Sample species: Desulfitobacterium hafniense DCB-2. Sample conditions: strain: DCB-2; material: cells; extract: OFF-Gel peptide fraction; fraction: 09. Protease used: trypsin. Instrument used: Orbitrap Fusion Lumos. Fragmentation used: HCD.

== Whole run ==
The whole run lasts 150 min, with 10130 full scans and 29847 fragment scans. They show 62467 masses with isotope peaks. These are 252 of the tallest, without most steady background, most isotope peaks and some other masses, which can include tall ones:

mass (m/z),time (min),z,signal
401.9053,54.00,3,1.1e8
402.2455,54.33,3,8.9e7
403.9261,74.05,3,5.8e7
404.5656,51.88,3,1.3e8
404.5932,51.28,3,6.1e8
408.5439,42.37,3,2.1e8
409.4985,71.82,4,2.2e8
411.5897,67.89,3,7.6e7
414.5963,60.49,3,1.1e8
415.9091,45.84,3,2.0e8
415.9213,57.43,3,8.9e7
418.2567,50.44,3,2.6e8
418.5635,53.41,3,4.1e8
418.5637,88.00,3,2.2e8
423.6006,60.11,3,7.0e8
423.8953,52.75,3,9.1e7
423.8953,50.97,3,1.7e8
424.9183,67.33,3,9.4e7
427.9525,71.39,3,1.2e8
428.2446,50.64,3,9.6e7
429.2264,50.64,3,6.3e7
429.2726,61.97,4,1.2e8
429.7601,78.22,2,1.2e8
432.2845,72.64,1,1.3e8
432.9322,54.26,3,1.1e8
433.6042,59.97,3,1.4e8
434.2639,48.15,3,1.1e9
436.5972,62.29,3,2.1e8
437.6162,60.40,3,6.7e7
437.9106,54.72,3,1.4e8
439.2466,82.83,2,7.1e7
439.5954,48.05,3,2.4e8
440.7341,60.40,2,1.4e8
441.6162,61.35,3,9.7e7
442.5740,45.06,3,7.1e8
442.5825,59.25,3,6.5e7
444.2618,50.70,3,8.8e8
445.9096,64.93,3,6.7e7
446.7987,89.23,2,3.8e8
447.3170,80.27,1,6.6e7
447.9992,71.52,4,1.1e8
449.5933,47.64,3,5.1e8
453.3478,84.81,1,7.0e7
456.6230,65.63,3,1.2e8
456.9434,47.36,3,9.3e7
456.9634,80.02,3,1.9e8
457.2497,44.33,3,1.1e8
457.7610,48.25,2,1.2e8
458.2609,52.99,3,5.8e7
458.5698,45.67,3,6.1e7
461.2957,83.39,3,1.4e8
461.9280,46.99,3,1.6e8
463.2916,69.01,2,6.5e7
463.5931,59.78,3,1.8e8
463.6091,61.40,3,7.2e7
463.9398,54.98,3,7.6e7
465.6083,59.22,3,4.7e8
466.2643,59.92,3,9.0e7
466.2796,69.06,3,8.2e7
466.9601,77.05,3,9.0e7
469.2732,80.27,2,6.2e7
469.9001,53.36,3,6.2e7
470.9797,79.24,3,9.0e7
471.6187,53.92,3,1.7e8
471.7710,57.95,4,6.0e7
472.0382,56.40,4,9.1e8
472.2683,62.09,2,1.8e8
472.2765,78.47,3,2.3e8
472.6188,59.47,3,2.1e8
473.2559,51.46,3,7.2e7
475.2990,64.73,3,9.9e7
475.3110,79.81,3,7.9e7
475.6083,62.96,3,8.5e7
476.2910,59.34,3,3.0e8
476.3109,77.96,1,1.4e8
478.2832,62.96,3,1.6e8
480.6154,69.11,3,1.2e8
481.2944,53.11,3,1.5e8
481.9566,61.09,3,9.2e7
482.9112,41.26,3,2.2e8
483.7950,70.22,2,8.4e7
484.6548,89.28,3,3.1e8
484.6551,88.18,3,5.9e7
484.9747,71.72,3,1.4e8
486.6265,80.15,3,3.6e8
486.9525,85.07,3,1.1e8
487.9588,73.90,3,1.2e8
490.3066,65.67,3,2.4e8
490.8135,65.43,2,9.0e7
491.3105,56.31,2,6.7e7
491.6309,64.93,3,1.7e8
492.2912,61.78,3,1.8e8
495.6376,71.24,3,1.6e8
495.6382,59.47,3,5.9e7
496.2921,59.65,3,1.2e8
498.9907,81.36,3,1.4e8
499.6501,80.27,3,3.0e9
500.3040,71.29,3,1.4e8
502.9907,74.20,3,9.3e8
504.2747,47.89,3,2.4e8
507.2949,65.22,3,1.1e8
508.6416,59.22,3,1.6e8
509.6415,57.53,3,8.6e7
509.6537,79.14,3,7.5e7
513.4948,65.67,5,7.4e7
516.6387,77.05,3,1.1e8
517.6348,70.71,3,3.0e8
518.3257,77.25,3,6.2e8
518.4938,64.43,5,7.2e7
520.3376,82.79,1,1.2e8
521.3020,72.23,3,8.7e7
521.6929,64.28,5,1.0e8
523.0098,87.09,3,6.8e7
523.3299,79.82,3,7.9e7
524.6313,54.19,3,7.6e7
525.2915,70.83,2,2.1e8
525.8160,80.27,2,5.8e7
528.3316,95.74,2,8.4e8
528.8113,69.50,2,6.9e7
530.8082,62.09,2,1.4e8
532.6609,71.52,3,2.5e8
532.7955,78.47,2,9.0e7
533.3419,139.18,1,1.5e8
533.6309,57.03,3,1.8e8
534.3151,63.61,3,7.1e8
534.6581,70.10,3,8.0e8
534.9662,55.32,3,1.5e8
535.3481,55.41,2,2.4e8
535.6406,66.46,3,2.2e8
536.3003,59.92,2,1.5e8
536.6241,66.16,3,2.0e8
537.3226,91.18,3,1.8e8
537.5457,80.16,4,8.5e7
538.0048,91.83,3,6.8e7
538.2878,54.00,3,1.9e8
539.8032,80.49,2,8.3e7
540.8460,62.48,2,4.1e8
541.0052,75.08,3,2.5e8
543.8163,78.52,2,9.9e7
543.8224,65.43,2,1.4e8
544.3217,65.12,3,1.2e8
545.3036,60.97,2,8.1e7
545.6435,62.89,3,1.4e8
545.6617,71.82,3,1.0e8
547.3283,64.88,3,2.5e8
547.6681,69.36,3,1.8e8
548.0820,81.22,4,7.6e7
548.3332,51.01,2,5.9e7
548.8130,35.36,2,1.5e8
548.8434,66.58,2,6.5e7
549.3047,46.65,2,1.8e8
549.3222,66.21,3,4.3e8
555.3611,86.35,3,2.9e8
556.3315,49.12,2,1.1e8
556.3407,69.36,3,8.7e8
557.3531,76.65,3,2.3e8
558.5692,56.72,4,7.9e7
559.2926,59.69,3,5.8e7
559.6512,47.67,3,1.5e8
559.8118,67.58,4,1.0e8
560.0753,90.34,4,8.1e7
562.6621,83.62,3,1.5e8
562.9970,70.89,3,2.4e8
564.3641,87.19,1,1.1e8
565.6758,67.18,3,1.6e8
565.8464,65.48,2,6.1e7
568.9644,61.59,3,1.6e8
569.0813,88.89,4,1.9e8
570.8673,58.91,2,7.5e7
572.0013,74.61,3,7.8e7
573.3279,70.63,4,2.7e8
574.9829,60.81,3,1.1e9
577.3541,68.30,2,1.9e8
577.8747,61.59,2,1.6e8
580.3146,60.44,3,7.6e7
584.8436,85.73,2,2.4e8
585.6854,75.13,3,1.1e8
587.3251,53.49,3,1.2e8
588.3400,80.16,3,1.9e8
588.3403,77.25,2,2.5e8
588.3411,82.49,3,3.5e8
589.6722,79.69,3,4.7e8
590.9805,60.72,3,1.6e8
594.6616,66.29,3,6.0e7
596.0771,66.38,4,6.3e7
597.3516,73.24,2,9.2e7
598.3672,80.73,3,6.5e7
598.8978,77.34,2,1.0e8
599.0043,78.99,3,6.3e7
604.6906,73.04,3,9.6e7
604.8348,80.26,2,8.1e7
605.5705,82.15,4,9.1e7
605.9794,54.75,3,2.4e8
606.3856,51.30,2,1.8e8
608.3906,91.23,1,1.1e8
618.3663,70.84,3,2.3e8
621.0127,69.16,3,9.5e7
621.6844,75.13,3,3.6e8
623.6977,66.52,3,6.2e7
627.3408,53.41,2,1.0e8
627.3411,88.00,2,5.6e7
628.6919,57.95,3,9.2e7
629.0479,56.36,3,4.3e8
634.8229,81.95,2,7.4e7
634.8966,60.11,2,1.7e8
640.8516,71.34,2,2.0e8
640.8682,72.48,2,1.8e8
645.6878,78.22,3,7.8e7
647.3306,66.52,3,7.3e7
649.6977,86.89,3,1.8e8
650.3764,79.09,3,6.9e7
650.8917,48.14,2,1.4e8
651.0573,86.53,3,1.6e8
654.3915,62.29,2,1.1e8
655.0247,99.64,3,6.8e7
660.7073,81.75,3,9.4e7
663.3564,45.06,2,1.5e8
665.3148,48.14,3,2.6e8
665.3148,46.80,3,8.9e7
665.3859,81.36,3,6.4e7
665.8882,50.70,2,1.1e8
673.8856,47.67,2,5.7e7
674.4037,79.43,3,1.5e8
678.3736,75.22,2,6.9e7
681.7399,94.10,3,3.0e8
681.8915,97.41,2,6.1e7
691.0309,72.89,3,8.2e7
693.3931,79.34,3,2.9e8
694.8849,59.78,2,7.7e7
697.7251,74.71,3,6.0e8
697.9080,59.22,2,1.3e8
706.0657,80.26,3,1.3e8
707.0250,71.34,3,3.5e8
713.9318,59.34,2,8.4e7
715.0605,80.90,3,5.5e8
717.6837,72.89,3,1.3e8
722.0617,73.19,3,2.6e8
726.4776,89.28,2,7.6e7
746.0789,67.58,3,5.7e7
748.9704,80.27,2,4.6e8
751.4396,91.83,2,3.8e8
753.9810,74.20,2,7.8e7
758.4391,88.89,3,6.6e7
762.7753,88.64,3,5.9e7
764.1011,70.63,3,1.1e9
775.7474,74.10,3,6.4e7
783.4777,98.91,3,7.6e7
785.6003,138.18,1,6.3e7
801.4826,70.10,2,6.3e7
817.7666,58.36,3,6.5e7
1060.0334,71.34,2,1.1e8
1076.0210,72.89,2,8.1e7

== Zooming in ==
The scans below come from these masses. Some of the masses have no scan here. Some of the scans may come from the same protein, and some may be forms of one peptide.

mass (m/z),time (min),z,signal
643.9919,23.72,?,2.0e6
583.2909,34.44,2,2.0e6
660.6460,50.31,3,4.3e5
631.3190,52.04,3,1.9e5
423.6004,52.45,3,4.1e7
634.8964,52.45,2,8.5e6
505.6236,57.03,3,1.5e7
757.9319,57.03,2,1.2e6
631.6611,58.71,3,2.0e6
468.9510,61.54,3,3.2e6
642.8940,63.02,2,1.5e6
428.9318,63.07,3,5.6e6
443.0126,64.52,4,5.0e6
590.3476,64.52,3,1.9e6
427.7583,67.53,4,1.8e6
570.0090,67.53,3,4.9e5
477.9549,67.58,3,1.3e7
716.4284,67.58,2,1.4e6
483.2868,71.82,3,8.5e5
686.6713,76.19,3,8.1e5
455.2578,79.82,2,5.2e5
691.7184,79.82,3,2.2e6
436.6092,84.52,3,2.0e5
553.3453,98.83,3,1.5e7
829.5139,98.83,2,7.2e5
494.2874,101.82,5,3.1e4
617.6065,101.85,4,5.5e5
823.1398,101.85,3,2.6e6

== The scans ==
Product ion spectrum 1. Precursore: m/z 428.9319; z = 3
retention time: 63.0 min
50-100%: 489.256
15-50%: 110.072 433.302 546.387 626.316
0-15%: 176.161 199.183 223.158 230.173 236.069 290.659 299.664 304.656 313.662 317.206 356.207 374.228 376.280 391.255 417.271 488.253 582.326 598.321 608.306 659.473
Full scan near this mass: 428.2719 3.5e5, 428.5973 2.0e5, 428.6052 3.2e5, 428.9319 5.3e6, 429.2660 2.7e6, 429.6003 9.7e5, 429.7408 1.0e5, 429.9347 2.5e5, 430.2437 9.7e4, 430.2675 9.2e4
Peptide call: [+229.1629]-SGDHILGK[+229.1629], probability 0.99
Protein: Beta-lactamase domain protein (Dhaf_4704, B8FXU8)
Peaks accounted for: y1 at 376.280, y2 at 433.302, y3 at 546.387, y4 at 659.473, b1 at 317.206, b2 at 374.228, b3 at 489.256, b4 at 626.316, b4(2+) at 313.662, b4-18 at 608.306, b4-18(2+) at 304.656, a4 at 598.321, imm H at 110.072, whole tag at 230.173

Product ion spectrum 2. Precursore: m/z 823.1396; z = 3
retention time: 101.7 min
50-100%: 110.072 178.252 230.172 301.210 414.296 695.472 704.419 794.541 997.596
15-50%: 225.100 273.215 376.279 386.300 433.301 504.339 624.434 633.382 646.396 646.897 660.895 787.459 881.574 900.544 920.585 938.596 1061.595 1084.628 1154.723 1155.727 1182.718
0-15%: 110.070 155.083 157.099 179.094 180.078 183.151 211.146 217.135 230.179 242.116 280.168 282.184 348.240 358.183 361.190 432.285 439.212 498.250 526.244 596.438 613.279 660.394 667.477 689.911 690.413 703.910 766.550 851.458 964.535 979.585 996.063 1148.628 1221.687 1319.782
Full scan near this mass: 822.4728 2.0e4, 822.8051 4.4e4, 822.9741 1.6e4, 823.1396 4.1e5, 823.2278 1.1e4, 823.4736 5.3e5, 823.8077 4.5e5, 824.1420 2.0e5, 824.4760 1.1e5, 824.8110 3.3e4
Peptide call: [+229.1629]-ALPLAVSGPFHSPLM[+15.9949]AEAGK[+229.1629], probability 0.99
Protein: Malonyl CoA-acyl carrier protein transacylase (Dhaf_3818, B8FRS4)
Peaks accounted for: y1 at 376.279, y2 at 433.301, y3 at 504.339, y4 at 633.382, y5 at 704.419, y6 at 851.458, y7 at 964.535, y8 at 1061.595, y9 at 1148.628, b1 at 301.210, b2 at 414.296, b4 at 624.434, b5 at 695.472, b6 at 794.541, b7 at 881.574, b8 at 938.596, b10 at 1182.718, b11 at 1319.782, b11(2+) at 660.394, b12(2+) at 703.910, y6-64 at 787.459, y7-64 at 900.544, y8-64 at 997.596, y9-64 at 1084.628, y10-64 at 1221.687, b8-18 at 920.585, a1 at 273.215, a2 at 386.300, a4 at 596.438, a5 at 667.477, a6 at 766.550, a10 at 1154.723, int(GP) at 155.083, int(LP-28) at 183.151, int(LP) at 211.146, int(HS) at 225.100, int(SGP) at 242.116, int(PLA) at 282.184, int(PLM[+15.9949]) at 358.183, int(GPFH) at 439.212, imm H at 110.072, whole tag at 230.172, b11(2+) iso1 at 660.895, a10 iso1 at 1155.727

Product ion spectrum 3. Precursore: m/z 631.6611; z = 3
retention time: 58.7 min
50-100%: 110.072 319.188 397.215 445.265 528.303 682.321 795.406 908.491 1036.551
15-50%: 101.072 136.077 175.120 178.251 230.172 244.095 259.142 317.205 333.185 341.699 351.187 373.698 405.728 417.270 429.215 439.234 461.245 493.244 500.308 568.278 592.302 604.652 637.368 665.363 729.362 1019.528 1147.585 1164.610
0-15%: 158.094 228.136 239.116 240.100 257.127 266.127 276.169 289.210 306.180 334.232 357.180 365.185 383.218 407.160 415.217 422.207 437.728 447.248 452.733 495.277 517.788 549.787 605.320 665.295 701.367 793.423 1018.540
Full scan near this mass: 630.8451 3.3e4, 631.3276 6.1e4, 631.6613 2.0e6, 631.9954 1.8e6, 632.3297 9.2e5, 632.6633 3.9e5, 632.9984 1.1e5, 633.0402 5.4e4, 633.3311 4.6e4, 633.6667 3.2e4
Peptide call: [+229.1629]-SQM[+15.9949]HQQLINEYTR, probability 0.99
Protein: Uncharacterized protein (Dhaf_0865, B8FX42)
Peaks accounted for: y1 at 175.120, y2 at 276.169, y3 at 439.234, y4 at 568.278, y5 at 682.321, y6 at 795.406, y7 at 908.491, y8 at 1036.551, y9 at 1164.610, b1 at 317.205, b2 at 445.265, b3 at 592.302, b4 at 729.362, b4(2+) at 365.185, b5(2+) at 429.215, b6(2+) at 493.244, b7(2+) at 549.787, y1-17 at 158.094, y2-17 at 259.142, y3-17 at 422.207, y5-17 at 665.295, y8-18 at 1018.540, y8-17 at 1019.528, y9-17 at 1147.585, b3-64 at 528.303, b4-64 at 665.363, b5-64 at 793.423, a1 at 289.210, a2 at 417.270, a4 at 701.367, int(IN) at 228.136, int(NE) at 244.095, int(QQ) at 257.127, int(HQ) at 266.127, int(INE) at 357.180, int(NEY) at 407.160, imm Q at 101.072, imm H at 110.072, imm Y at 136.077, whole tag at 230.172

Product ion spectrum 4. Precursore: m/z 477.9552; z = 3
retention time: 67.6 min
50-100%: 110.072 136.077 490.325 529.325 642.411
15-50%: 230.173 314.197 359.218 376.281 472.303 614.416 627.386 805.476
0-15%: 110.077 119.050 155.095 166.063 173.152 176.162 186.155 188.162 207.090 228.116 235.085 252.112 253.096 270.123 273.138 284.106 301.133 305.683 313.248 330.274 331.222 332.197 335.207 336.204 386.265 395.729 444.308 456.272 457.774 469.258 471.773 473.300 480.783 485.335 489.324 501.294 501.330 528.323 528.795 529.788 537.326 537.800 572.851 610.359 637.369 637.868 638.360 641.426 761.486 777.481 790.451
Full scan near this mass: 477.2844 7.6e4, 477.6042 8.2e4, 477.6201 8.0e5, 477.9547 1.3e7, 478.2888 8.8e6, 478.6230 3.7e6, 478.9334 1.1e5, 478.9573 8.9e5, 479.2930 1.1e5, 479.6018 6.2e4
Peptide call: [+229.1629]-ELGLYHNK[+229.1629], probability 0.99
Protein: Endonuclease III (nth, B8G019)
Peaks accounted for: y1 at 376.281, y2 at 490.325, y3 at 627.386, y3(2+) at 314.197, y4 at 790.451, y4(2+) at 395.729, y6(2+) at 480.783, y7(2+) at 537.326, b1 at 359.218, b2 at 472.303, b3 at 529.325, b4 at 642.411, b5 at 805.476, b6(2+) at 471.773, b7(2+) at 528.795, y2-17 at 473.300, y3-17 at 610.359, y3-17(2+) at 305.683, a1 at 331.222, a2 at 444.308, a3 at 501.330, a4 at 614.416, a5 at 777.481, int(HN) at 252.112, int(YH-28) at 273.138, int(YH) at 301.133, imm H at 110.072, imm Y at 136.077, whole tag at 230.173

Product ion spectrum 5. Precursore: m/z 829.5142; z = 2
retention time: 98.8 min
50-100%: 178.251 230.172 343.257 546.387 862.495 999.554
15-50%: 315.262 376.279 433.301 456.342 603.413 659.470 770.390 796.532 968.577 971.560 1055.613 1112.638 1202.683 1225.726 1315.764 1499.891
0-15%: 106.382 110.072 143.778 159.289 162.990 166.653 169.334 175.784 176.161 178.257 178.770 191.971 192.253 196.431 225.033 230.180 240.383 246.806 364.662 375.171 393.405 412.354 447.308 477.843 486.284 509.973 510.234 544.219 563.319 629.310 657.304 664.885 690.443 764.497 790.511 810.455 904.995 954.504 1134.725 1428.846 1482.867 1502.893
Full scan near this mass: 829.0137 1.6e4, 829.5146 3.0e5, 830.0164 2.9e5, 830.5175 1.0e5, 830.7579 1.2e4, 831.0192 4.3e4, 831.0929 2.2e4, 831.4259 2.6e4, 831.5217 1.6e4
Relative to scan 1, the neutral mass is about 373.24 Da heavier. Shared peaks include that scan's y1, y2, y3 and y4. Shifted by that mass: that scan's b1 to 690.443 (b4 here), b3 to 862.495 (b6 here), b4 to 999.554 (b7 here).
Peptide call: [+229.1629]-ILFSGDHILGK[+229.1629], probability 0.99
Protein: Beta-lactamase domain protein (Dhaf_4704, B8FXU8)
Peaks accounted for: y1 at 376.279, y2 at 433.301, y3 at 546.387, y4 at 659.470, y5 at 796.532, y7 at 968.577, y8 at 1055.613, y9 at 1202.683, y10 at 1315.764, b1 at 343.257, b2 at 456.342, b3 at 603.413, b4 at 690.443, b6 at 862.495, b7 at 999.554, b8 at 1112.638, b9 at 1225.726, a1 at 315.262, a7 at 971.560, imm H at 110.072, whole tag at 230.172

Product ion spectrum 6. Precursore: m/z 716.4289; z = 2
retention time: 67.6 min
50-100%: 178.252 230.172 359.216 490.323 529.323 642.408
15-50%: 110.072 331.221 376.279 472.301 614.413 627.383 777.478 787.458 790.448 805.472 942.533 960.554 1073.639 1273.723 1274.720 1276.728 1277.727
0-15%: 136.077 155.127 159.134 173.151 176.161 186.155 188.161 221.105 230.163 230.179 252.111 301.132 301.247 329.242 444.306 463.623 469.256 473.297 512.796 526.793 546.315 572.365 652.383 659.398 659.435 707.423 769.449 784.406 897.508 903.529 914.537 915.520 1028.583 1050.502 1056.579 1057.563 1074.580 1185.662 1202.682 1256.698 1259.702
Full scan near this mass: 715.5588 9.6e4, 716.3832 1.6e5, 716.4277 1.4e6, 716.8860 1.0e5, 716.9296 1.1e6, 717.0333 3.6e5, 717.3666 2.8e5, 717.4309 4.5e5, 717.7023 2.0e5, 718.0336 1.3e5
The same neutral mass as scan 4, in a different charge state and at about the same time. Recurring here: scan 4's b2, b3, b4, b5, y1, y2, y3 and y4.
Peptide call: [+229.1629]-ELGLYHNK[+229.1629], probability 0.99
Protein: Endonuclease III (nth, B8G019)
Peaks accounted for: y1 at 376.279, y2 at 490.323, y3 at 627.383, y4 at 790.448, y5 at 903.529, y6 at 960.554, y7 at 1073.639, b1 at 359.216, b2 at 472.301, b3 at 529.323, b4 at 642.408, b5 at 805.472, b6 at 942.533, b7 at 1056.579, y2-17 at 473.297, b5-18 at 787.458, a1 at 331.221, a2 at 444.306, a4 at 614.413, a5 at 777.478, a6 at 914.537, a7 at 1028.583, parent-18(2+) at 707.423, int(HN) at 252.111, int(YH) at 301.132, imm H at 110.072, imm Y at 136.077, whole tag at 230.172

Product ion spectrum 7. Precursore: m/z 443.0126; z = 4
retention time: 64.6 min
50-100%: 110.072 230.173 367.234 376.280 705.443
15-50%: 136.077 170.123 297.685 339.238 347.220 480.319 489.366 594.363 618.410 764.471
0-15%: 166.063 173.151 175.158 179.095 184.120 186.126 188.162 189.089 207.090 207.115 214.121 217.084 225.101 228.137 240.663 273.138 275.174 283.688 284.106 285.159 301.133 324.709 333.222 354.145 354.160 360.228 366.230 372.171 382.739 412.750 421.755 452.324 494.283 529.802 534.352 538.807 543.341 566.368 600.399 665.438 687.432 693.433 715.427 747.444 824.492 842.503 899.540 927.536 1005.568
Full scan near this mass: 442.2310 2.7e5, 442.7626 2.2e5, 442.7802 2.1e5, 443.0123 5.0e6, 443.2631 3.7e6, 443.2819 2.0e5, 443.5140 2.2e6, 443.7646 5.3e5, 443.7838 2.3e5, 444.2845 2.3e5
Peptide call: [+229.1629]-HLNVAYHSEIK[+229.1629], probability 0.99
Protein: Extracellular solute-binding protein family 5 (Dhaf_0337, B8G0Y5)
Peaks accounted for: y1 at 376.280, y2 at 489.366, y3 at 618.410, y4 at 705.443, y5 at 842.503, y5(2+) at 421.755, y6 at 1005.568, y7(2+) at 538.807, b1 at 367.234, b1(2+) at 184.120, b2 at 480.319, b2(2+) at 240.663, b3 at 594.363, b3(2+) at 297.685, b4 at 693.433, b4(2+) at 347.220, b5 at 764.471, b5(2+) at 382.739, b6 at 927.536, y3-18 at 600.399, y4-18 at 687.432, y5-18 at 824.492, y5-18(2+) at 412.750, y6-18(2+) at 494.283, y7-18(2+) at 529.802, b5-17 at 747.444, a1 at 339.238, a2 at 452.324, a3 at 566.368, a4 at 665.438, a6 at 899.540, int(NV-28) at 186.126, int(SE-28) at 189.089, int(HS-18) at 207.090, int(NV) at 214.121, int(SE) at 217.084, int(HS) at 225.101, int(LN) at 228.137, int(YH-28) at 273.138, int(NVA) at 285.159, int(YH) at 301.133, int(HSE) at 354.145, int(AYH) at 372.171, imm H at 110.072, imm Y at 136.077, whole tag at 230.173

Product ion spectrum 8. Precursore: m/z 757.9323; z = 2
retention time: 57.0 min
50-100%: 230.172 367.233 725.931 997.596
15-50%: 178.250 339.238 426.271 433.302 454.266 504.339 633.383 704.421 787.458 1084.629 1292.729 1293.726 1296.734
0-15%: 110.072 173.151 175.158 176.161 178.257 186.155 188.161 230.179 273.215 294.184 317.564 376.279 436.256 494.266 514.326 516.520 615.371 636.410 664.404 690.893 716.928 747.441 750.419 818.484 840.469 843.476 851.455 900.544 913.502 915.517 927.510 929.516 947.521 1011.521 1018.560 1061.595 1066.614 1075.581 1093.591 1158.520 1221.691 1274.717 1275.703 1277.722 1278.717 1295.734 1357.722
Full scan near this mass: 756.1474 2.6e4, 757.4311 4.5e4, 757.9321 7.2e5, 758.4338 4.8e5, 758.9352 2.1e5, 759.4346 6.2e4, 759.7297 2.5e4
Relative to scan 2, this peptide measures about 952.55 Da lighter. Shared peaks include scan 2's y1, y2, y3, y4, y5, y6 and y8. Moved by the same mass: that scan's b11 to 367.233 (b1 here).
Peptide call: [+229.1629]-HSPLM[+15.9949]AEAGK[+229.1629], probability 0.99
Protein: Malonyl CoA-acyl carrier protein transacylase (Dhaf_3818, B8FRS4)
Peaks accounted for: y1 at 376.279, y2 at 433.302, y3 at 504.339, y4 at 633.383, y5 at 704.421, y6 at 851.455, y8 at 1061.595, b1 at 367.233, b2 at 454.266, b4 at 664.404, b7 at 1011.521, y4-18 at 615.371, y6-64 at 787.458, y7-64 at 900.544, y7-17 at 947.521, y8-64 at 997.596, y9-64 at 1084.629, b2-18 at 436.256, b5-64 at 747.441, b6-64 at 818.484, b8-64 at 1018.560, b9-64 at 1075.581, a1 at 339.238, a2 at 426.271, a4 at 636.410, parent-64(2+) at 725.931, imm H at 110.072, whole tag at 230.172

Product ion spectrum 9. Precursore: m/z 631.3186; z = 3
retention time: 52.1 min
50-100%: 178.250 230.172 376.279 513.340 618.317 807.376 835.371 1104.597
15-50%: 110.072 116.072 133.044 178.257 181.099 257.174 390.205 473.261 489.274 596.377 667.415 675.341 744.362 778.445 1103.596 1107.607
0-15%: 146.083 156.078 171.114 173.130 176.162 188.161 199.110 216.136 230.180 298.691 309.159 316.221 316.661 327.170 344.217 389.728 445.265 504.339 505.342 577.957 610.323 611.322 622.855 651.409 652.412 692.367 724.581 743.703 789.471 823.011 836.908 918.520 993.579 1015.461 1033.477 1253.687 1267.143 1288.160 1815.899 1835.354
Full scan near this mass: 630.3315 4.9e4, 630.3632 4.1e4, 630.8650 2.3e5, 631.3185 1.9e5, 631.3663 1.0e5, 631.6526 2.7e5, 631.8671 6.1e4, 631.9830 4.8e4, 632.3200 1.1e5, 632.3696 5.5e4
Peptide call: [+229.1629]-C[+57.0215]VEGC[+57.0215]PTQAM[+15.9949]HK[+229.1629], probability 0.99
Protein: Dimethylsulfoxide reductase, chain B (Dhaf_1280, B8G218)
Peaks accounted for: y1 at 376.279, y2 at 513.340, y2(2+) at 257.174, b1 at 390.205, b2 at 489.274, b3 at 618.317, b4 at 675.341, b5 at 835.371, b7 at 1033.477, y3-64 at 596.377, y4-64 at 667.415, y7-64 at 993.579, b7-18 at 1015.461, a5 at 807.376, int(PTQ-18) at 309.159, int(PTQ) at 327.170, imm H at 110.072, imm C(cam) at 133.044, whole tag at 230.172

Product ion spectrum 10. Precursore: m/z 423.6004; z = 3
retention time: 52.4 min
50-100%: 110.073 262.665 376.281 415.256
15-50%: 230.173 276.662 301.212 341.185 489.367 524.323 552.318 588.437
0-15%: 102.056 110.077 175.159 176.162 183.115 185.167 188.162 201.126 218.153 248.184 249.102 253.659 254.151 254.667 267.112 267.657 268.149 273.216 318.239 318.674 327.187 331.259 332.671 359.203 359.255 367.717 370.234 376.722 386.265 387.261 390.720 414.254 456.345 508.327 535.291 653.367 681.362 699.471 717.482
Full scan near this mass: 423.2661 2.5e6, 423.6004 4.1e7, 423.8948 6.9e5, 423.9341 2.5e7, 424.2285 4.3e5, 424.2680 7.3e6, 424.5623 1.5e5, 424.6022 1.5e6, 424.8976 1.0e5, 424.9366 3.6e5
Peptide call: [+229.1629]-ANHEVIK[+229.1629], probability 0.99
Protein: Citryl-CoA lyase (Dhaf_4207, B8FTX2)
Peaks accounted for: y1 at 376.281, y2 at 489.367, y3 at 588.437, y4 at 717.482, b1 at 301.212, b2 at 415.256, b3 at 552.318, b3(2+) at 276.662, b4 at 681.362, b4(2+) at 341.185, b5(2+) at 390.720, y1-17 at 359.255, y4-18 at 699.471, b3-17 at 535.291, b3-18(2+) at 267.657, b3-17(2+) at 268.149, b4-17(2+) at 332.671, a1 at 273.216, a2 at 387.261, a3 at 524.323, a4 at 653.367, int(HE-18) at 249.102, int(HE) at 267.112, imm E at 102.056, imm H at 110.073, whole tag at 230.173

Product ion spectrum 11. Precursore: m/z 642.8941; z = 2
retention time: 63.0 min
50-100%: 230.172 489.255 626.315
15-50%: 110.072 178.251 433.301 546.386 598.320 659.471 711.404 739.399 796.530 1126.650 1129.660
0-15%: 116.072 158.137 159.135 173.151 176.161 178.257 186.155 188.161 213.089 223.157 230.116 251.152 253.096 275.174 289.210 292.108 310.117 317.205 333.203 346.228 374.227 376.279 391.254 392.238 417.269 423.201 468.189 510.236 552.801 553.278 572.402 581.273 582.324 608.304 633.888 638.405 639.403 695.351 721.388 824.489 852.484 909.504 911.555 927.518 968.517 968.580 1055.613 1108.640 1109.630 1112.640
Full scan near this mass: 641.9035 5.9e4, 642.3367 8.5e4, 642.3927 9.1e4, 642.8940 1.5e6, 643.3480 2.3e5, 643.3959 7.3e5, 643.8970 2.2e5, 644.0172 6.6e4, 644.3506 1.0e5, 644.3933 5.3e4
Same neutral mass as scan 1, in a different charge state and at about the same time. The peaks in common include that scan's b1, b2, b3, b4, y1, y2, y3 and y4.
Peptide call: [+229.1629]-SGDHILGK[+229.1629], probability 0.99
Protein: Beta-lactamase domain protein (Dhaf_4704, B8FXU8)
Peaks accounted for: y1 at 376.279, y2 at 433.301, y3 at 546.386, y4 at 659.471, y5 at 796.530, y6 at 911.555, y7 at 968.580, b1 at 317.205, b2 at 374.227, b3 at 489.255, b4 at 626.315, b5 at 739.399, b6 at 852.484, b7 at 909.504, b4-18 at 608.304, b5-18 at 721.388, a1 at 289.210, a2 at 346.228, a4 at 598.320, a5 at 711.404, a6 at 824.489, parent-18(2+) at 633.888, int(HI-28) at 223.157, int(HI) at 251.152, int(DH) at 253.096, int(GDH) at 310.117, int(GDHI) at 423.201, imm H at 110.072, whole tag at 230.172

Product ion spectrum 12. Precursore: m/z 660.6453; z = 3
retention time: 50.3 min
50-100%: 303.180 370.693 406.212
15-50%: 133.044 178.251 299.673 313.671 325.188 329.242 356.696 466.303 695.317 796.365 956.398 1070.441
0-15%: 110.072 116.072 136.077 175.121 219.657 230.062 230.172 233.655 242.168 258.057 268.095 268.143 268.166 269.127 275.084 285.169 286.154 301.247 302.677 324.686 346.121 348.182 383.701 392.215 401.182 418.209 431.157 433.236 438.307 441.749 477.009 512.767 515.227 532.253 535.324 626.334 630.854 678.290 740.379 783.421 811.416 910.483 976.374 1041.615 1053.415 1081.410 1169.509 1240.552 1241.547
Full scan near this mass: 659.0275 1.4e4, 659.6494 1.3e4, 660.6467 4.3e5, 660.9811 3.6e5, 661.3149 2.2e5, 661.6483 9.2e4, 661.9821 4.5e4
Peptide call: [+229.1629]-VHC[+57.0215]NAVNC[+57.0215]TYNDQR, probability 0.99
Protein: DUF1540 domain-containing protein (Dhaf_2953, B8FYQ3)
Peaks accounted for: y1 at 175.121, y2 at 303.180, y3 at 418.209, y4 at 532.253, y5 at 695.317, y6 at 796.365, y7 at 956.398, y8 at 1070.441, y9 at 1169.509, y10 at 1240.552, b1 at 329.242, b2 at 466.303, b2(2+) at 233.655, b3 at 626.334, b3(2+) at 313.671, b4 at 740.379, b4(2+) at 370.693, b5 at 811.416, b5(2+) at 406.212, b6 at 910.483, b7(2+) at 512.767, y2-18 at 285.169, y2-17 at 286.154, y3-17 at 401.182, y4-17 at 515.227, y5-17 at 678.290, y8-17 at 1053.415, a1 at 301.247, a2 at 438.307, a5 at 783.421, int(C[+57.0215]N) at 275.084, int(C[+57.0215]NA) at 346.121, imm H at 110.072, imm C(cam) at 133.044, imm Y at 136.077, whole tag at 230.172, y10 iso1 at 1241.547

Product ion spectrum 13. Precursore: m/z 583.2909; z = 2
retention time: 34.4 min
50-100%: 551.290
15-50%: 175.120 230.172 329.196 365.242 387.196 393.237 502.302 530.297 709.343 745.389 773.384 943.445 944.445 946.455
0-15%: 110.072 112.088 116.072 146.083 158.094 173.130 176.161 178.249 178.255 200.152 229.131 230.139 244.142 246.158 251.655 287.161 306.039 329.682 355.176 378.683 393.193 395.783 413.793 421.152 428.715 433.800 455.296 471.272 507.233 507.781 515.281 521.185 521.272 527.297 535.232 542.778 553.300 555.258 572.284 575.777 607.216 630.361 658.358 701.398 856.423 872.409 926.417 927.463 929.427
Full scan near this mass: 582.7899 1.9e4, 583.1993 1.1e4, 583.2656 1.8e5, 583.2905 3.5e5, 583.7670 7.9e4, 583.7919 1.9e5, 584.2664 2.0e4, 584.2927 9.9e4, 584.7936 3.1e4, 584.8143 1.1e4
Peptide call: [+229.1629]-YHQDM[+15.9949]AR, probability 0.99
Protein: ExsB family protein (Dhaf_1385, B8G2C3)
Peaks accounted for: y1 at 175.120, y2 at 246.158, y3 at 393.193, b1 at 393.237, b2 at 530.297, b3 at 658.358, b4 at 773.384, b4(2+) at 387.196, y1-17 at 158.094, y2-17 at 229.131, y3-64 at 329.196, y5-64 at 572.284, y6-64 at 709.343, b4-17(2+) at 378.683, b5-64 at 856.423, b6-64 at 927.463, a1 at 365.242, a2 at 502.302, a3 at 630.361, a4 at 745.389, parent-64(2+) at 551.290, imm H at 110.072, imm R-17 at 112.088, whole tag at 230.172

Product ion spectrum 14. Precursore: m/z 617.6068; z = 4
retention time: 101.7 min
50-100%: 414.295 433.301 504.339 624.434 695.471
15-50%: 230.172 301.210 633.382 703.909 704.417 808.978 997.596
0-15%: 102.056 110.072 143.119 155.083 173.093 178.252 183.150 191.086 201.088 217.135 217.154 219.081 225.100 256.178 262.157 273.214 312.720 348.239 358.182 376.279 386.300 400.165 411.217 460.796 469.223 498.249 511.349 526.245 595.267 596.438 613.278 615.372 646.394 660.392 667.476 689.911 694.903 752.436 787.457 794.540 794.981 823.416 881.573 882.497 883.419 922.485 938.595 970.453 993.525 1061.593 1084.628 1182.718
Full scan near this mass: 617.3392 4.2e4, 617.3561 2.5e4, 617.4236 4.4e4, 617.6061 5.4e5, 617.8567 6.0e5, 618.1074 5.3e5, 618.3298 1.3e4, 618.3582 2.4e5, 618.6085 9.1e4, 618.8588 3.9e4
Same neutral mass as scan 2, in a different charge state and at about the same time. Recurring here: scan 2's b11(2+), b12(2+), y1, y2, y3, y4, y5 and y8.
Peptide call: [+229.1629]-ALPLAVSGPFHSPLM[+15.9949]AEAGK[+229.1629], probability 0.99
Protein: Malonyl CoA-acyl carrier protein transacylase (Dhaf_3818, B8FRS4)
Peaks accounted for: y1 at 376.279, y2 at 433.301, y2(2+) at 217.154, y3 at 504.339, y4 at 633.382, y5 at 704.417, y8 at 1061.593, y16(2+) at 922.485, b1 at 301.210, b2 at 414.295, b3 at 511.349, b4 at 624.434, b5 at 695.471, b6 at 794.540, b7 at 881.573, b8 at 938.595, b10 at 1182.718, b11(2+) at 660.392, b12(2+) at 703.909, b13(2+) at 752.436, b14(2+) at 808.978, b15(2+) at 882.497, y4-18 at 615.372, y6-64 at 787.457, y8-64 at 997.596, y9-64 at 1084.628, b12-18(2+) at 694.903, a1 at 273.214, a2 at 386.300, a4 at 596.438, a5 at 667.476, int(GP) at 155.083, int(AE-28) at 173.093, int(M[+15.9949]A-28) at 191.086, int(AE) at 201.088, int(M[+15.9949]A) at 219.081, int(HS) at 225.100, int(PLM[+15.9949]) at 358.182, int(PFHS) at 469.223, imm E at 102.056, imm H at 110.072, whole tag at 230.172

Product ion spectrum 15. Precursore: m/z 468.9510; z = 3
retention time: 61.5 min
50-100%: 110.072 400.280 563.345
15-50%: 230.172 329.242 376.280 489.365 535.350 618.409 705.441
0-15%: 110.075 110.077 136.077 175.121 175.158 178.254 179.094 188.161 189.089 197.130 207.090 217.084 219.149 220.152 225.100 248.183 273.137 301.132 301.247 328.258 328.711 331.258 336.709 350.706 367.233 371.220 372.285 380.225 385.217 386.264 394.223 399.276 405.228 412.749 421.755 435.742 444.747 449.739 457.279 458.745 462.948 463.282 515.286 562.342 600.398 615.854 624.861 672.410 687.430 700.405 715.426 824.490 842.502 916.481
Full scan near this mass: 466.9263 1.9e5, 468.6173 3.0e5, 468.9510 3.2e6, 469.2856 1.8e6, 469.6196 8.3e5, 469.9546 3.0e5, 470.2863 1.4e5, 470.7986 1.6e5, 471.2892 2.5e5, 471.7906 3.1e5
Relative to scan 7, this peptide measures about 364.19 Da lighter. Recurring here: scan 7's y1, y2, y3, y4, y5 and y5(2+). Shifted by that mass: that scan's b4 to 329.242 (b1 here), b5 to 400.280 (b2 here), b6 to 563.345 (b3 here).
Peptide call: [+229.1629]-VAYHSEIK[+229.1629], probability 0.99
Protein: Extracellular solute-binding protein family 5 (Dhaf_0337, B8G0Y5)
Peaks accounted for: y1 at 376.280, y2 at 489.365, y3 at 618.409, y4 at 705.441, y5 at 842.502, y5(2+) at 421.755, b1 at 329.242, b2 at 400.280, b3 at 563.345, b4 at 700.405, b4(2+) at 350.706, b5(2+) at 394.223, b6 at 916.481, b6(2+) at 458.745, b7(2+) at 515.286, y3-18 at 600.398, y4-18 at 687.430, y5-18 at 824.490, y5-18(2+) at 412.749, b5-18(2+) at 385.217, b6-18(2+) at 449.739, a1 at 301.247, a2 at 372.285, a3 at 535.350, a4 at 672.410, parent-18(3+) at 462.948, int(SE-28) at 189.089, int(HS-18) at 207.090, int(SE) at 217.084, int(HS) at 225.100, int(YH-28) at 273.137, int(YH) at 301.132, imm H at 110.072, imm Y at 136.077, whole tag at 230.172, parent-18(3+) iso1 at 463.282

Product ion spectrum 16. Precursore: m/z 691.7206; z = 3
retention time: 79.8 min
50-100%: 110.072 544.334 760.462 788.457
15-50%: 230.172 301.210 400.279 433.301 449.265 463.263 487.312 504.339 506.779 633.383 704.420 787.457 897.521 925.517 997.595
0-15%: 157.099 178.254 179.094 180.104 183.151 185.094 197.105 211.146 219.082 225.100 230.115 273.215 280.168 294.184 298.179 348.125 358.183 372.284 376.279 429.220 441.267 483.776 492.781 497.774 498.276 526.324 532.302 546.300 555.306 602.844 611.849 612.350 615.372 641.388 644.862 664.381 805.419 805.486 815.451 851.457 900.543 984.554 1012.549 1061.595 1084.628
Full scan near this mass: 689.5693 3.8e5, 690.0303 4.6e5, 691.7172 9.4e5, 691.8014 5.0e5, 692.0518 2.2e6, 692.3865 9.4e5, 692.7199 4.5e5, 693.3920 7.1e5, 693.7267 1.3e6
Compared with scan 2, the neutral mass is about 394.26 Da lighter. Recurring here: scan 2's b1, y1, y2, y3, y4, y5, y6 and y8. Moved by the same mass: that scan's b6 to 400.279 (b2 here), b7 to 487.312 (b3 here), b8 to 544.334 (b4 here), b10 to 788.457 (b6 here), b11 to 925.517 (b7 here).
Peptide call: [+229.1629]-AVSGPFHSPLM[+15.9949]AEAGK[+229.1629], probability 0.99
Protein: Malonyl CoA-acyl carrier protein transacylase (Dhaf_3818, B8FRS4)
Peaks accounted for: y1 at 376.279, y2 at 433.301, y3 at 504.339, y4 at 633.383, y5 at 704.420, y6 at 851.457, y8 at 1061.595, b1 at 301.210, b2 at 400.279, b3 at 487.312, b4 at 544.334, b5 at 641.388, b6 at 788.457, b7 at 925.517, b7(2+) at 463.263, b8 at 1012.549, b8(2+) at 506.779, b9(2+) at 555.306, b10(2+) at 611.849, y4-18 at 615.372, y6-64 at 787.457, y7-64 at 900.543, y8-64 at 997.595, y9-64 at 1084.628, b4-18 at 526.324, b8-18(2+) at 497.774, b9-18(2+) at 546.300, b10-18(2+) at 602.844, a1 at 273.215, a2 at 372.284, a6 at 760.462, a7 at 897.521, a8 at 984.554, int(SP-28) at 157.099, int(PL-28) at 183.151, int(SP) at 185.094, int(HS-28) at 197.105, int(PL) at 211.146, int(M[+15.9949]A) at 219.082, int(HS) at 225.100, int(SPL-18) at 280.168, int(SPL) at 298.179, int(M[+15.9949]AE) at 348.125, int(PLM[+15.9949]) at 358.183, int(PLM[+15.9949]A) at 429.220, imm H at 110.072, whole tag at 230.172, b8-18(2+) iso1 at 498.276, b10(2+) iso1 at 612.350

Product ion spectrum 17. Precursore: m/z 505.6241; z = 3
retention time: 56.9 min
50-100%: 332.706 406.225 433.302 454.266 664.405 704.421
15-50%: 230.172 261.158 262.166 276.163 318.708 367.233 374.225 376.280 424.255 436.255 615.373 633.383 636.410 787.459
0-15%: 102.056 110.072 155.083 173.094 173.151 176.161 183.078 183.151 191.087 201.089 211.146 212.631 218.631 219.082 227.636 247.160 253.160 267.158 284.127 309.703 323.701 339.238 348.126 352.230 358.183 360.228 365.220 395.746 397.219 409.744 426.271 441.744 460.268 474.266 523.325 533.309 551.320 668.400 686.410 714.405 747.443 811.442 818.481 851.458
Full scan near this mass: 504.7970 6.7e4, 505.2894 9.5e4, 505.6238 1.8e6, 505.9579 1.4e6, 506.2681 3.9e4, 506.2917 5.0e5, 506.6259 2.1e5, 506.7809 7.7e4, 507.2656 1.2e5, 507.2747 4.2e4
Same neutral mass as scan 8, at another charge and at about the same time. The peaks in common include that scan's b1, b2, b4, y1, y2, y4, y5 and y6.
Peptide call: [+229.1629]-HSPLM[+15.9949]AEAGK[+229.1629], probability 0.99
Protein: Malonyl CoA-acyl carrier protein transacylase (Dhaf_3818, B8FRS4)
Peaks accounted for: y1 at 376.280, y2 at 433.302, y4 at 633.383, y5 at 704.421, y6 at 851.458, b1 at 367.233, b2 at 454.266, b2(2+) at 227.636, b3 at 551.320, b3(2+) at 276.163, b4 at 664.405, b4(2+) at 332.706, b5 at 811.442, b5(2+) at 406.225, b6(2+) at 441.744, y4-18 at 615.373, y5-18 at 686.410, y6-64 at 787.459, y7-17(2+) at 474.266, b2-18 at 436.255, b2-18(2+) at 218.631, b3-18 at 533.309, b3-18(2+) at 267.158, b4-18(2+) at 323.701, b5-64 at 747.443, b5-18(2+) at 397.219, b6-64 at 818.481, a1 at 339.238, a2 at 426.271, a3 at 523.325, a4 at 636.410, int(AE-28) at 173.094, int(AE-18) at 183.078, int(PL-28) at 183.151, int(M[+15.9949]A-28) at 191.087, int(AE) at 201.089, int(PL) at 211.146, int(M[+15.9949]A) at 219.082, int(M[+15.9949]AE) at 348.126, int(PLM[+15.9949]) at 358.183, imm E at 102.056, imm H at 110.072, whole tag at 230.172

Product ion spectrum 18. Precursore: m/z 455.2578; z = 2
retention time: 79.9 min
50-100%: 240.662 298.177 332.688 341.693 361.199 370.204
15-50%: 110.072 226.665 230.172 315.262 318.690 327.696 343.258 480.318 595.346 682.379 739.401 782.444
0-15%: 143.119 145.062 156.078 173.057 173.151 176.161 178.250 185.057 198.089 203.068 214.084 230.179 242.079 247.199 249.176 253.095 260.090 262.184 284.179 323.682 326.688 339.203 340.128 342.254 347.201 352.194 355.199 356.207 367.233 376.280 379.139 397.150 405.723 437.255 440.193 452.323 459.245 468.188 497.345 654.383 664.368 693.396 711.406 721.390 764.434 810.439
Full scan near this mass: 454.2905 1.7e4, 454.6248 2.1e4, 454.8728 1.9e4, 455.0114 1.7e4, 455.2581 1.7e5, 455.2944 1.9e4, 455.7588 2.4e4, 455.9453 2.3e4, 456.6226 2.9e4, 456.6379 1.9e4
Peptide call: no reliable match

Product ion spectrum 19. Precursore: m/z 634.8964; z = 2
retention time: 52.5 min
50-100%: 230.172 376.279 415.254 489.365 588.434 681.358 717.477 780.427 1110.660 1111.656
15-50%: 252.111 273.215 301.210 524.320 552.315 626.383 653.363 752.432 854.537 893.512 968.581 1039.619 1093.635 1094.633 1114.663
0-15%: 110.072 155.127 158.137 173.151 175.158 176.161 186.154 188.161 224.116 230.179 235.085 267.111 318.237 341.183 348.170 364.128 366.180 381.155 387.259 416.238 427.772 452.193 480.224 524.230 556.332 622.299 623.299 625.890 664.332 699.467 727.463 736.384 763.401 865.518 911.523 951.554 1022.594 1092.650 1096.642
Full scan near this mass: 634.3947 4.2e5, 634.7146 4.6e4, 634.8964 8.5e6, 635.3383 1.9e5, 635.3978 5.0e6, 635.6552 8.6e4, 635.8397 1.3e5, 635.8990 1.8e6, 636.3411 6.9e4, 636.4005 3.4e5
Same neutral mass as scan 10, in a different charge state and at about the same time. Shared peaks include scan 10's b2, b3, b4, b4(2+), y1, y2, y3 and y4.
Peptide call: [+229.1629]-ANHEVIK[+229.1629], probability 0.99
Protein: Citryl-CoA lyase (Dhaf_4207, B8FTX2)
Peaks accounted for: y1 at 376.279, y2 at 489.365, y3 at 588.434, y4 at 717.477, y5 at 854.537, y5(2+) at 427.772, y6 at 968.581, b1 at 301.210, b2 at 415.254, b3 at 552.315, b4 at 681.358, b4(2+) at 341.183, b5 at 780.427, b6 at 893.512, y4-18 at 699.467, y6-17 at 951.554, b4-17 at 664.332, b5-17 at 763.401, a1 at 273.215, a2 at 387.259, a3 at 524.320, a4 at 653.363, a5 at 752.432, a6 at 865.518, parent-18(2+) at 625.890, parent-17(2+) at 626.383, int(NH-28) at 224.116, int(NH) at 252.111, int(HE) at 267.111, int(HEV-18) at 348.170, int(HEV) at 366.180, int(NHE) at 381.155, int(NHEV) at 480.224, imm H at 110.072, whole tag at 230.172

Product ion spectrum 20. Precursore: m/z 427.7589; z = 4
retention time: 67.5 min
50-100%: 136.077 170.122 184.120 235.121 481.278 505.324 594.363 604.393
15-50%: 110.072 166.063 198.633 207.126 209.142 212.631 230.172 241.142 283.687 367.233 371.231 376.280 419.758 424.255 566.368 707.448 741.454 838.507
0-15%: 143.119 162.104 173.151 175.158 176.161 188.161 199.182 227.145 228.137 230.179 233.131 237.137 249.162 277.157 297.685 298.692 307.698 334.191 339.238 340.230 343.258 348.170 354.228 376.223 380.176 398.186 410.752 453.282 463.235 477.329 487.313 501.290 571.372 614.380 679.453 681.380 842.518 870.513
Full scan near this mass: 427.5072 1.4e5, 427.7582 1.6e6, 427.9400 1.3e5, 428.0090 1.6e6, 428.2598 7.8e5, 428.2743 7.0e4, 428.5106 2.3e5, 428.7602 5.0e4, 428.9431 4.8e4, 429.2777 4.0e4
Peptide call: [+229.1629]-HGGILYPHVEK[+229.1629], probability 0.99
Protein: HAD-superfamily hydrolase, subfamily IA, variant 1 (Dhaf_1082, B8FZR8)
Peaks accounted for: y1 at 376.280, y2 at 505.324, y3 at 604.393, y4 at 741.454, y4(2+) at 371.231, y5 at 838.507, y5(2+) at 419.758, y6(2+) at 501.290, y8(2+) at 614.380, b1 at 367.233, b1(2+) at 184.120, b2 at 424.255, b2(2+) at 212.631, b3 at 481.278, b3(2+) at 241.142, b4 at 594.363, b4(2+) at 297.685, b5 at 707.448, b5(2+) at 354.228, b6 at 870.513, y2-18 at 487.313, y5-18(2+) at 410.752, a1 at 339.238, a3 at 453.282, a4 at 566.368, a5 at 679.453, a6 at 842.518, int(PH-28) at 207.126, int(HV-28) at 209.142, int(GGI) at 228.137, int(PH) at 235.121, int(HV) at 237.137, int(LY-28) at 249.162, int(LY) at 277.157, int(PHV) at 334.191, int(YPH) at 398.186, int(PHVE) at 463.235, imm H at 110.072, imm Y at 136.077, whole tag at 230.172

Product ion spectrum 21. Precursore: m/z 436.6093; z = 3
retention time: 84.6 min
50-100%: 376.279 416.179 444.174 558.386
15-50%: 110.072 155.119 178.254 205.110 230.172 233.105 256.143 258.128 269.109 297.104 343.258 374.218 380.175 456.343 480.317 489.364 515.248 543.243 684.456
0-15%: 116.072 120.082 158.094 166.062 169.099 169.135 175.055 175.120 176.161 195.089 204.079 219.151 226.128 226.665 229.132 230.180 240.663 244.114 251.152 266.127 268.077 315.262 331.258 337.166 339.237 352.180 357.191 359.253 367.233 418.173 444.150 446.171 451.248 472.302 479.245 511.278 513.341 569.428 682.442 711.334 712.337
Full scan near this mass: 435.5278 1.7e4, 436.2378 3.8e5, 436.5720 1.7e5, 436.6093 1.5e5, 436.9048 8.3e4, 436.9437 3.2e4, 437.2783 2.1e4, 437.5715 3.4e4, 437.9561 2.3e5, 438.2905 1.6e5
Peptide call: [+229.1629]-LLLDIHGAAR, probability 0.99
Protein: Uncharacterized protein (Dhaf_0865, B8FX42)
Peaks accounted for: y1 at 175.120, y4 at 374.218, y5 at 511.278, y5(2+) at 256.143, b1 at 343.258, b2 at 456.343, b3 at 569.428, b4 at 684.456, y1-17 at 158.094, y2-17 at 229.132, y4-17 at 357.191, a1 at 315.262, int(HGA) at 266.127, int(HGAA) at 337.166, imm H at 110.072, whole tag at 230.172

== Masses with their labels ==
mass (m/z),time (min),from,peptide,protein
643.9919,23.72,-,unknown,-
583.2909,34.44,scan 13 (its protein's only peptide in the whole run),[+229.1629]-YHQDM[+15.9949]AR,ExsB family protein (B8G2C3) (rests on one peptide)
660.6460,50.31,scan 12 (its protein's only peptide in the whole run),[+229.1629]-VHC[+57.0215]NAVNC[+57.0215]TYNDQR,DUF1540 domain-containing protein (B8FYQ3) (rests on one peptide)
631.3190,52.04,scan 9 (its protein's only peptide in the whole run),[+229.1629]-C[+57.0215]VEGC[+57.0215]PTQAM[+15.9949]HK[+229.1629],"Dimethylsulfoxide reductase, chain B (B8G218) (rests on one peptide)"
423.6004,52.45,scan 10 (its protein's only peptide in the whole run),[+229.1629]-ANHEVIK[+229.1629],Citryl-CoA lyase (B8FTX2) (rests on one peptide)
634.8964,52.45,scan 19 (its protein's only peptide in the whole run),[+229.1629]-ANHEVIK[+229.1629],Citryl-CoA lyase (B8FTX2) (rests on one peptide)
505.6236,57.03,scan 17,[+229.1629]-HSPLM[+15.9949]AEAGK[+229.1629],Malonyl CoA-acyl carrier protein transacylase (B8FRS4)
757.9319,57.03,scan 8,[+229.1629]-HSPLM[+15.9949]AEAGK[+229.1629],Malonyl CoA-acyl carrier protein transacylase (B8FRS4)
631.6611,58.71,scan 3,[+229.1629]-SQM[+15.9949]HQQLINEYTR,Uncharacterized protein (B8FX42)
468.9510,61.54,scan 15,[+229.1629]-VAYHSEIK[+229.1629],Extracellular solute-binding protein family 5 (B8G0Y5)
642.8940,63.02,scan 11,[+229.1629]-SGDHILGK[+229.1629],Beta-lactamase domain protein (B8FXU8)
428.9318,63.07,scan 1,[+229.1629]-SGDHILGK[+229.1629],Beta-lactamase domain protein (B8FXU8)
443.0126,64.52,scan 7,[+229.1629]-HLNVAYHSEIK[+229.1629],Extracellular solute-binding protein family 5 (B8G0Y5)
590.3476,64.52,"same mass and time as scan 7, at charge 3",[+229.1629]-HLNVAYHSEIK[+229.1629],Extracellular solute-binding protein family 5 (B8G0Y5)
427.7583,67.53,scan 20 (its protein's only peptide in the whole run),[+229.1629]-HGGILYPHVEK[+229.1629],"HAD-superfamily hydrolase, subfamily IA, variant 1 (B8FZR8) (rests on one peptide)"
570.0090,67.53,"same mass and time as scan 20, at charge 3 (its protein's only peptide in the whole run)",[+229.1629]-HGGILYPHVEK[+229.1629],"HAD-superfamily hydrolase, subfamily IA, variant 1 (B8FZR8) (rests on one peptide)"
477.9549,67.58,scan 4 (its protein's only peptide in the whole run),[+229.1629]-ELGLYHNK[+229.1629],nth (rests on one peptide)
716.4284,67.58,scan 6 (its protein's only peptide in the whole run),[+229.1629]-ELGLYHNK[+229.1629],nth (rests on one peptide)
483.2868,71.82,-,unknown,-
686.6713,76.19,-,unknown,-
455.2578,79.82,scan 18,unknown,-
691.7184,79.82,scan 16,[+229.1629]-AVSGPFHSPLM[+15.9949]AEAGK[+229.1629],Malonyl CoA-acyl carrier protein transacylase (B8FRS4)
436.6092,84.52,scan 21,[+229.1629]-LLLDIHGAAR,Uncharacterized protein (B8FX42)
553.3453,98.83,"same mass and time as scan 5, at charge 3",[+229.1629]-ILFSGDHILGK[+229.1629],Beta-lactamase domain protein (B8FXU8)
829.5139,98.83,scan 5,[+229.1629]-ILFSGDHILGK[+229.1629],Beta-lactamase domain protein (B8FXU8)
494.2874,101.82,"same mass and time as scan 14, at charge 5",[+229.1629]-ALPLAVSGPFHSPLM[+15.9949]AEAGK[+229.1629],Malonyl CoA-acyl carrier protein transacylase (B8FRS4)
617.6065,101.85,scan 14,[+229.1629]-ALPLAVSGPFHSPLM[+15.9949]AEAGK[+229.1629],Malonyl CoA-acyl carrier protein transacylase (B8FRS4)
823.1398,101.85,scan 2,[+229.1629]-ALPLAVSGPFHSPLM[+15.9949]AEAGK[+229.1629],Malonyl CoA-acyl carrier protein transacylase (B8FRS4)

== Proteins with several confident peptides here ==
- Scans 1, 5 and 11: 2 peptides of Beta-lactamase domain protein (Dhaf_4704, B8FXU8). These scans cover residues 180-190 of its 325 residues.
- Scans 2, 8, 14, 16 and 17: 3 peptides of Malonyl CoA-acyl carrier protein transacylase (Dhaf_3818, B8FRS4). These scans cover residues 191-210 of its 313 residues.
- Scans 3 and 21: 2 peptides of Uncharacterized protein (Dhaf_0865, B8FX42). These scans cover residues 2-14 and 125-134 of its 248 residues.
- Scans 7 and 15: 2 peptides of Extracellular solute-binding protein family 5 (Dhaf_0337, B8G0Y5). These scans cover residues 46-56 of its 521 residues.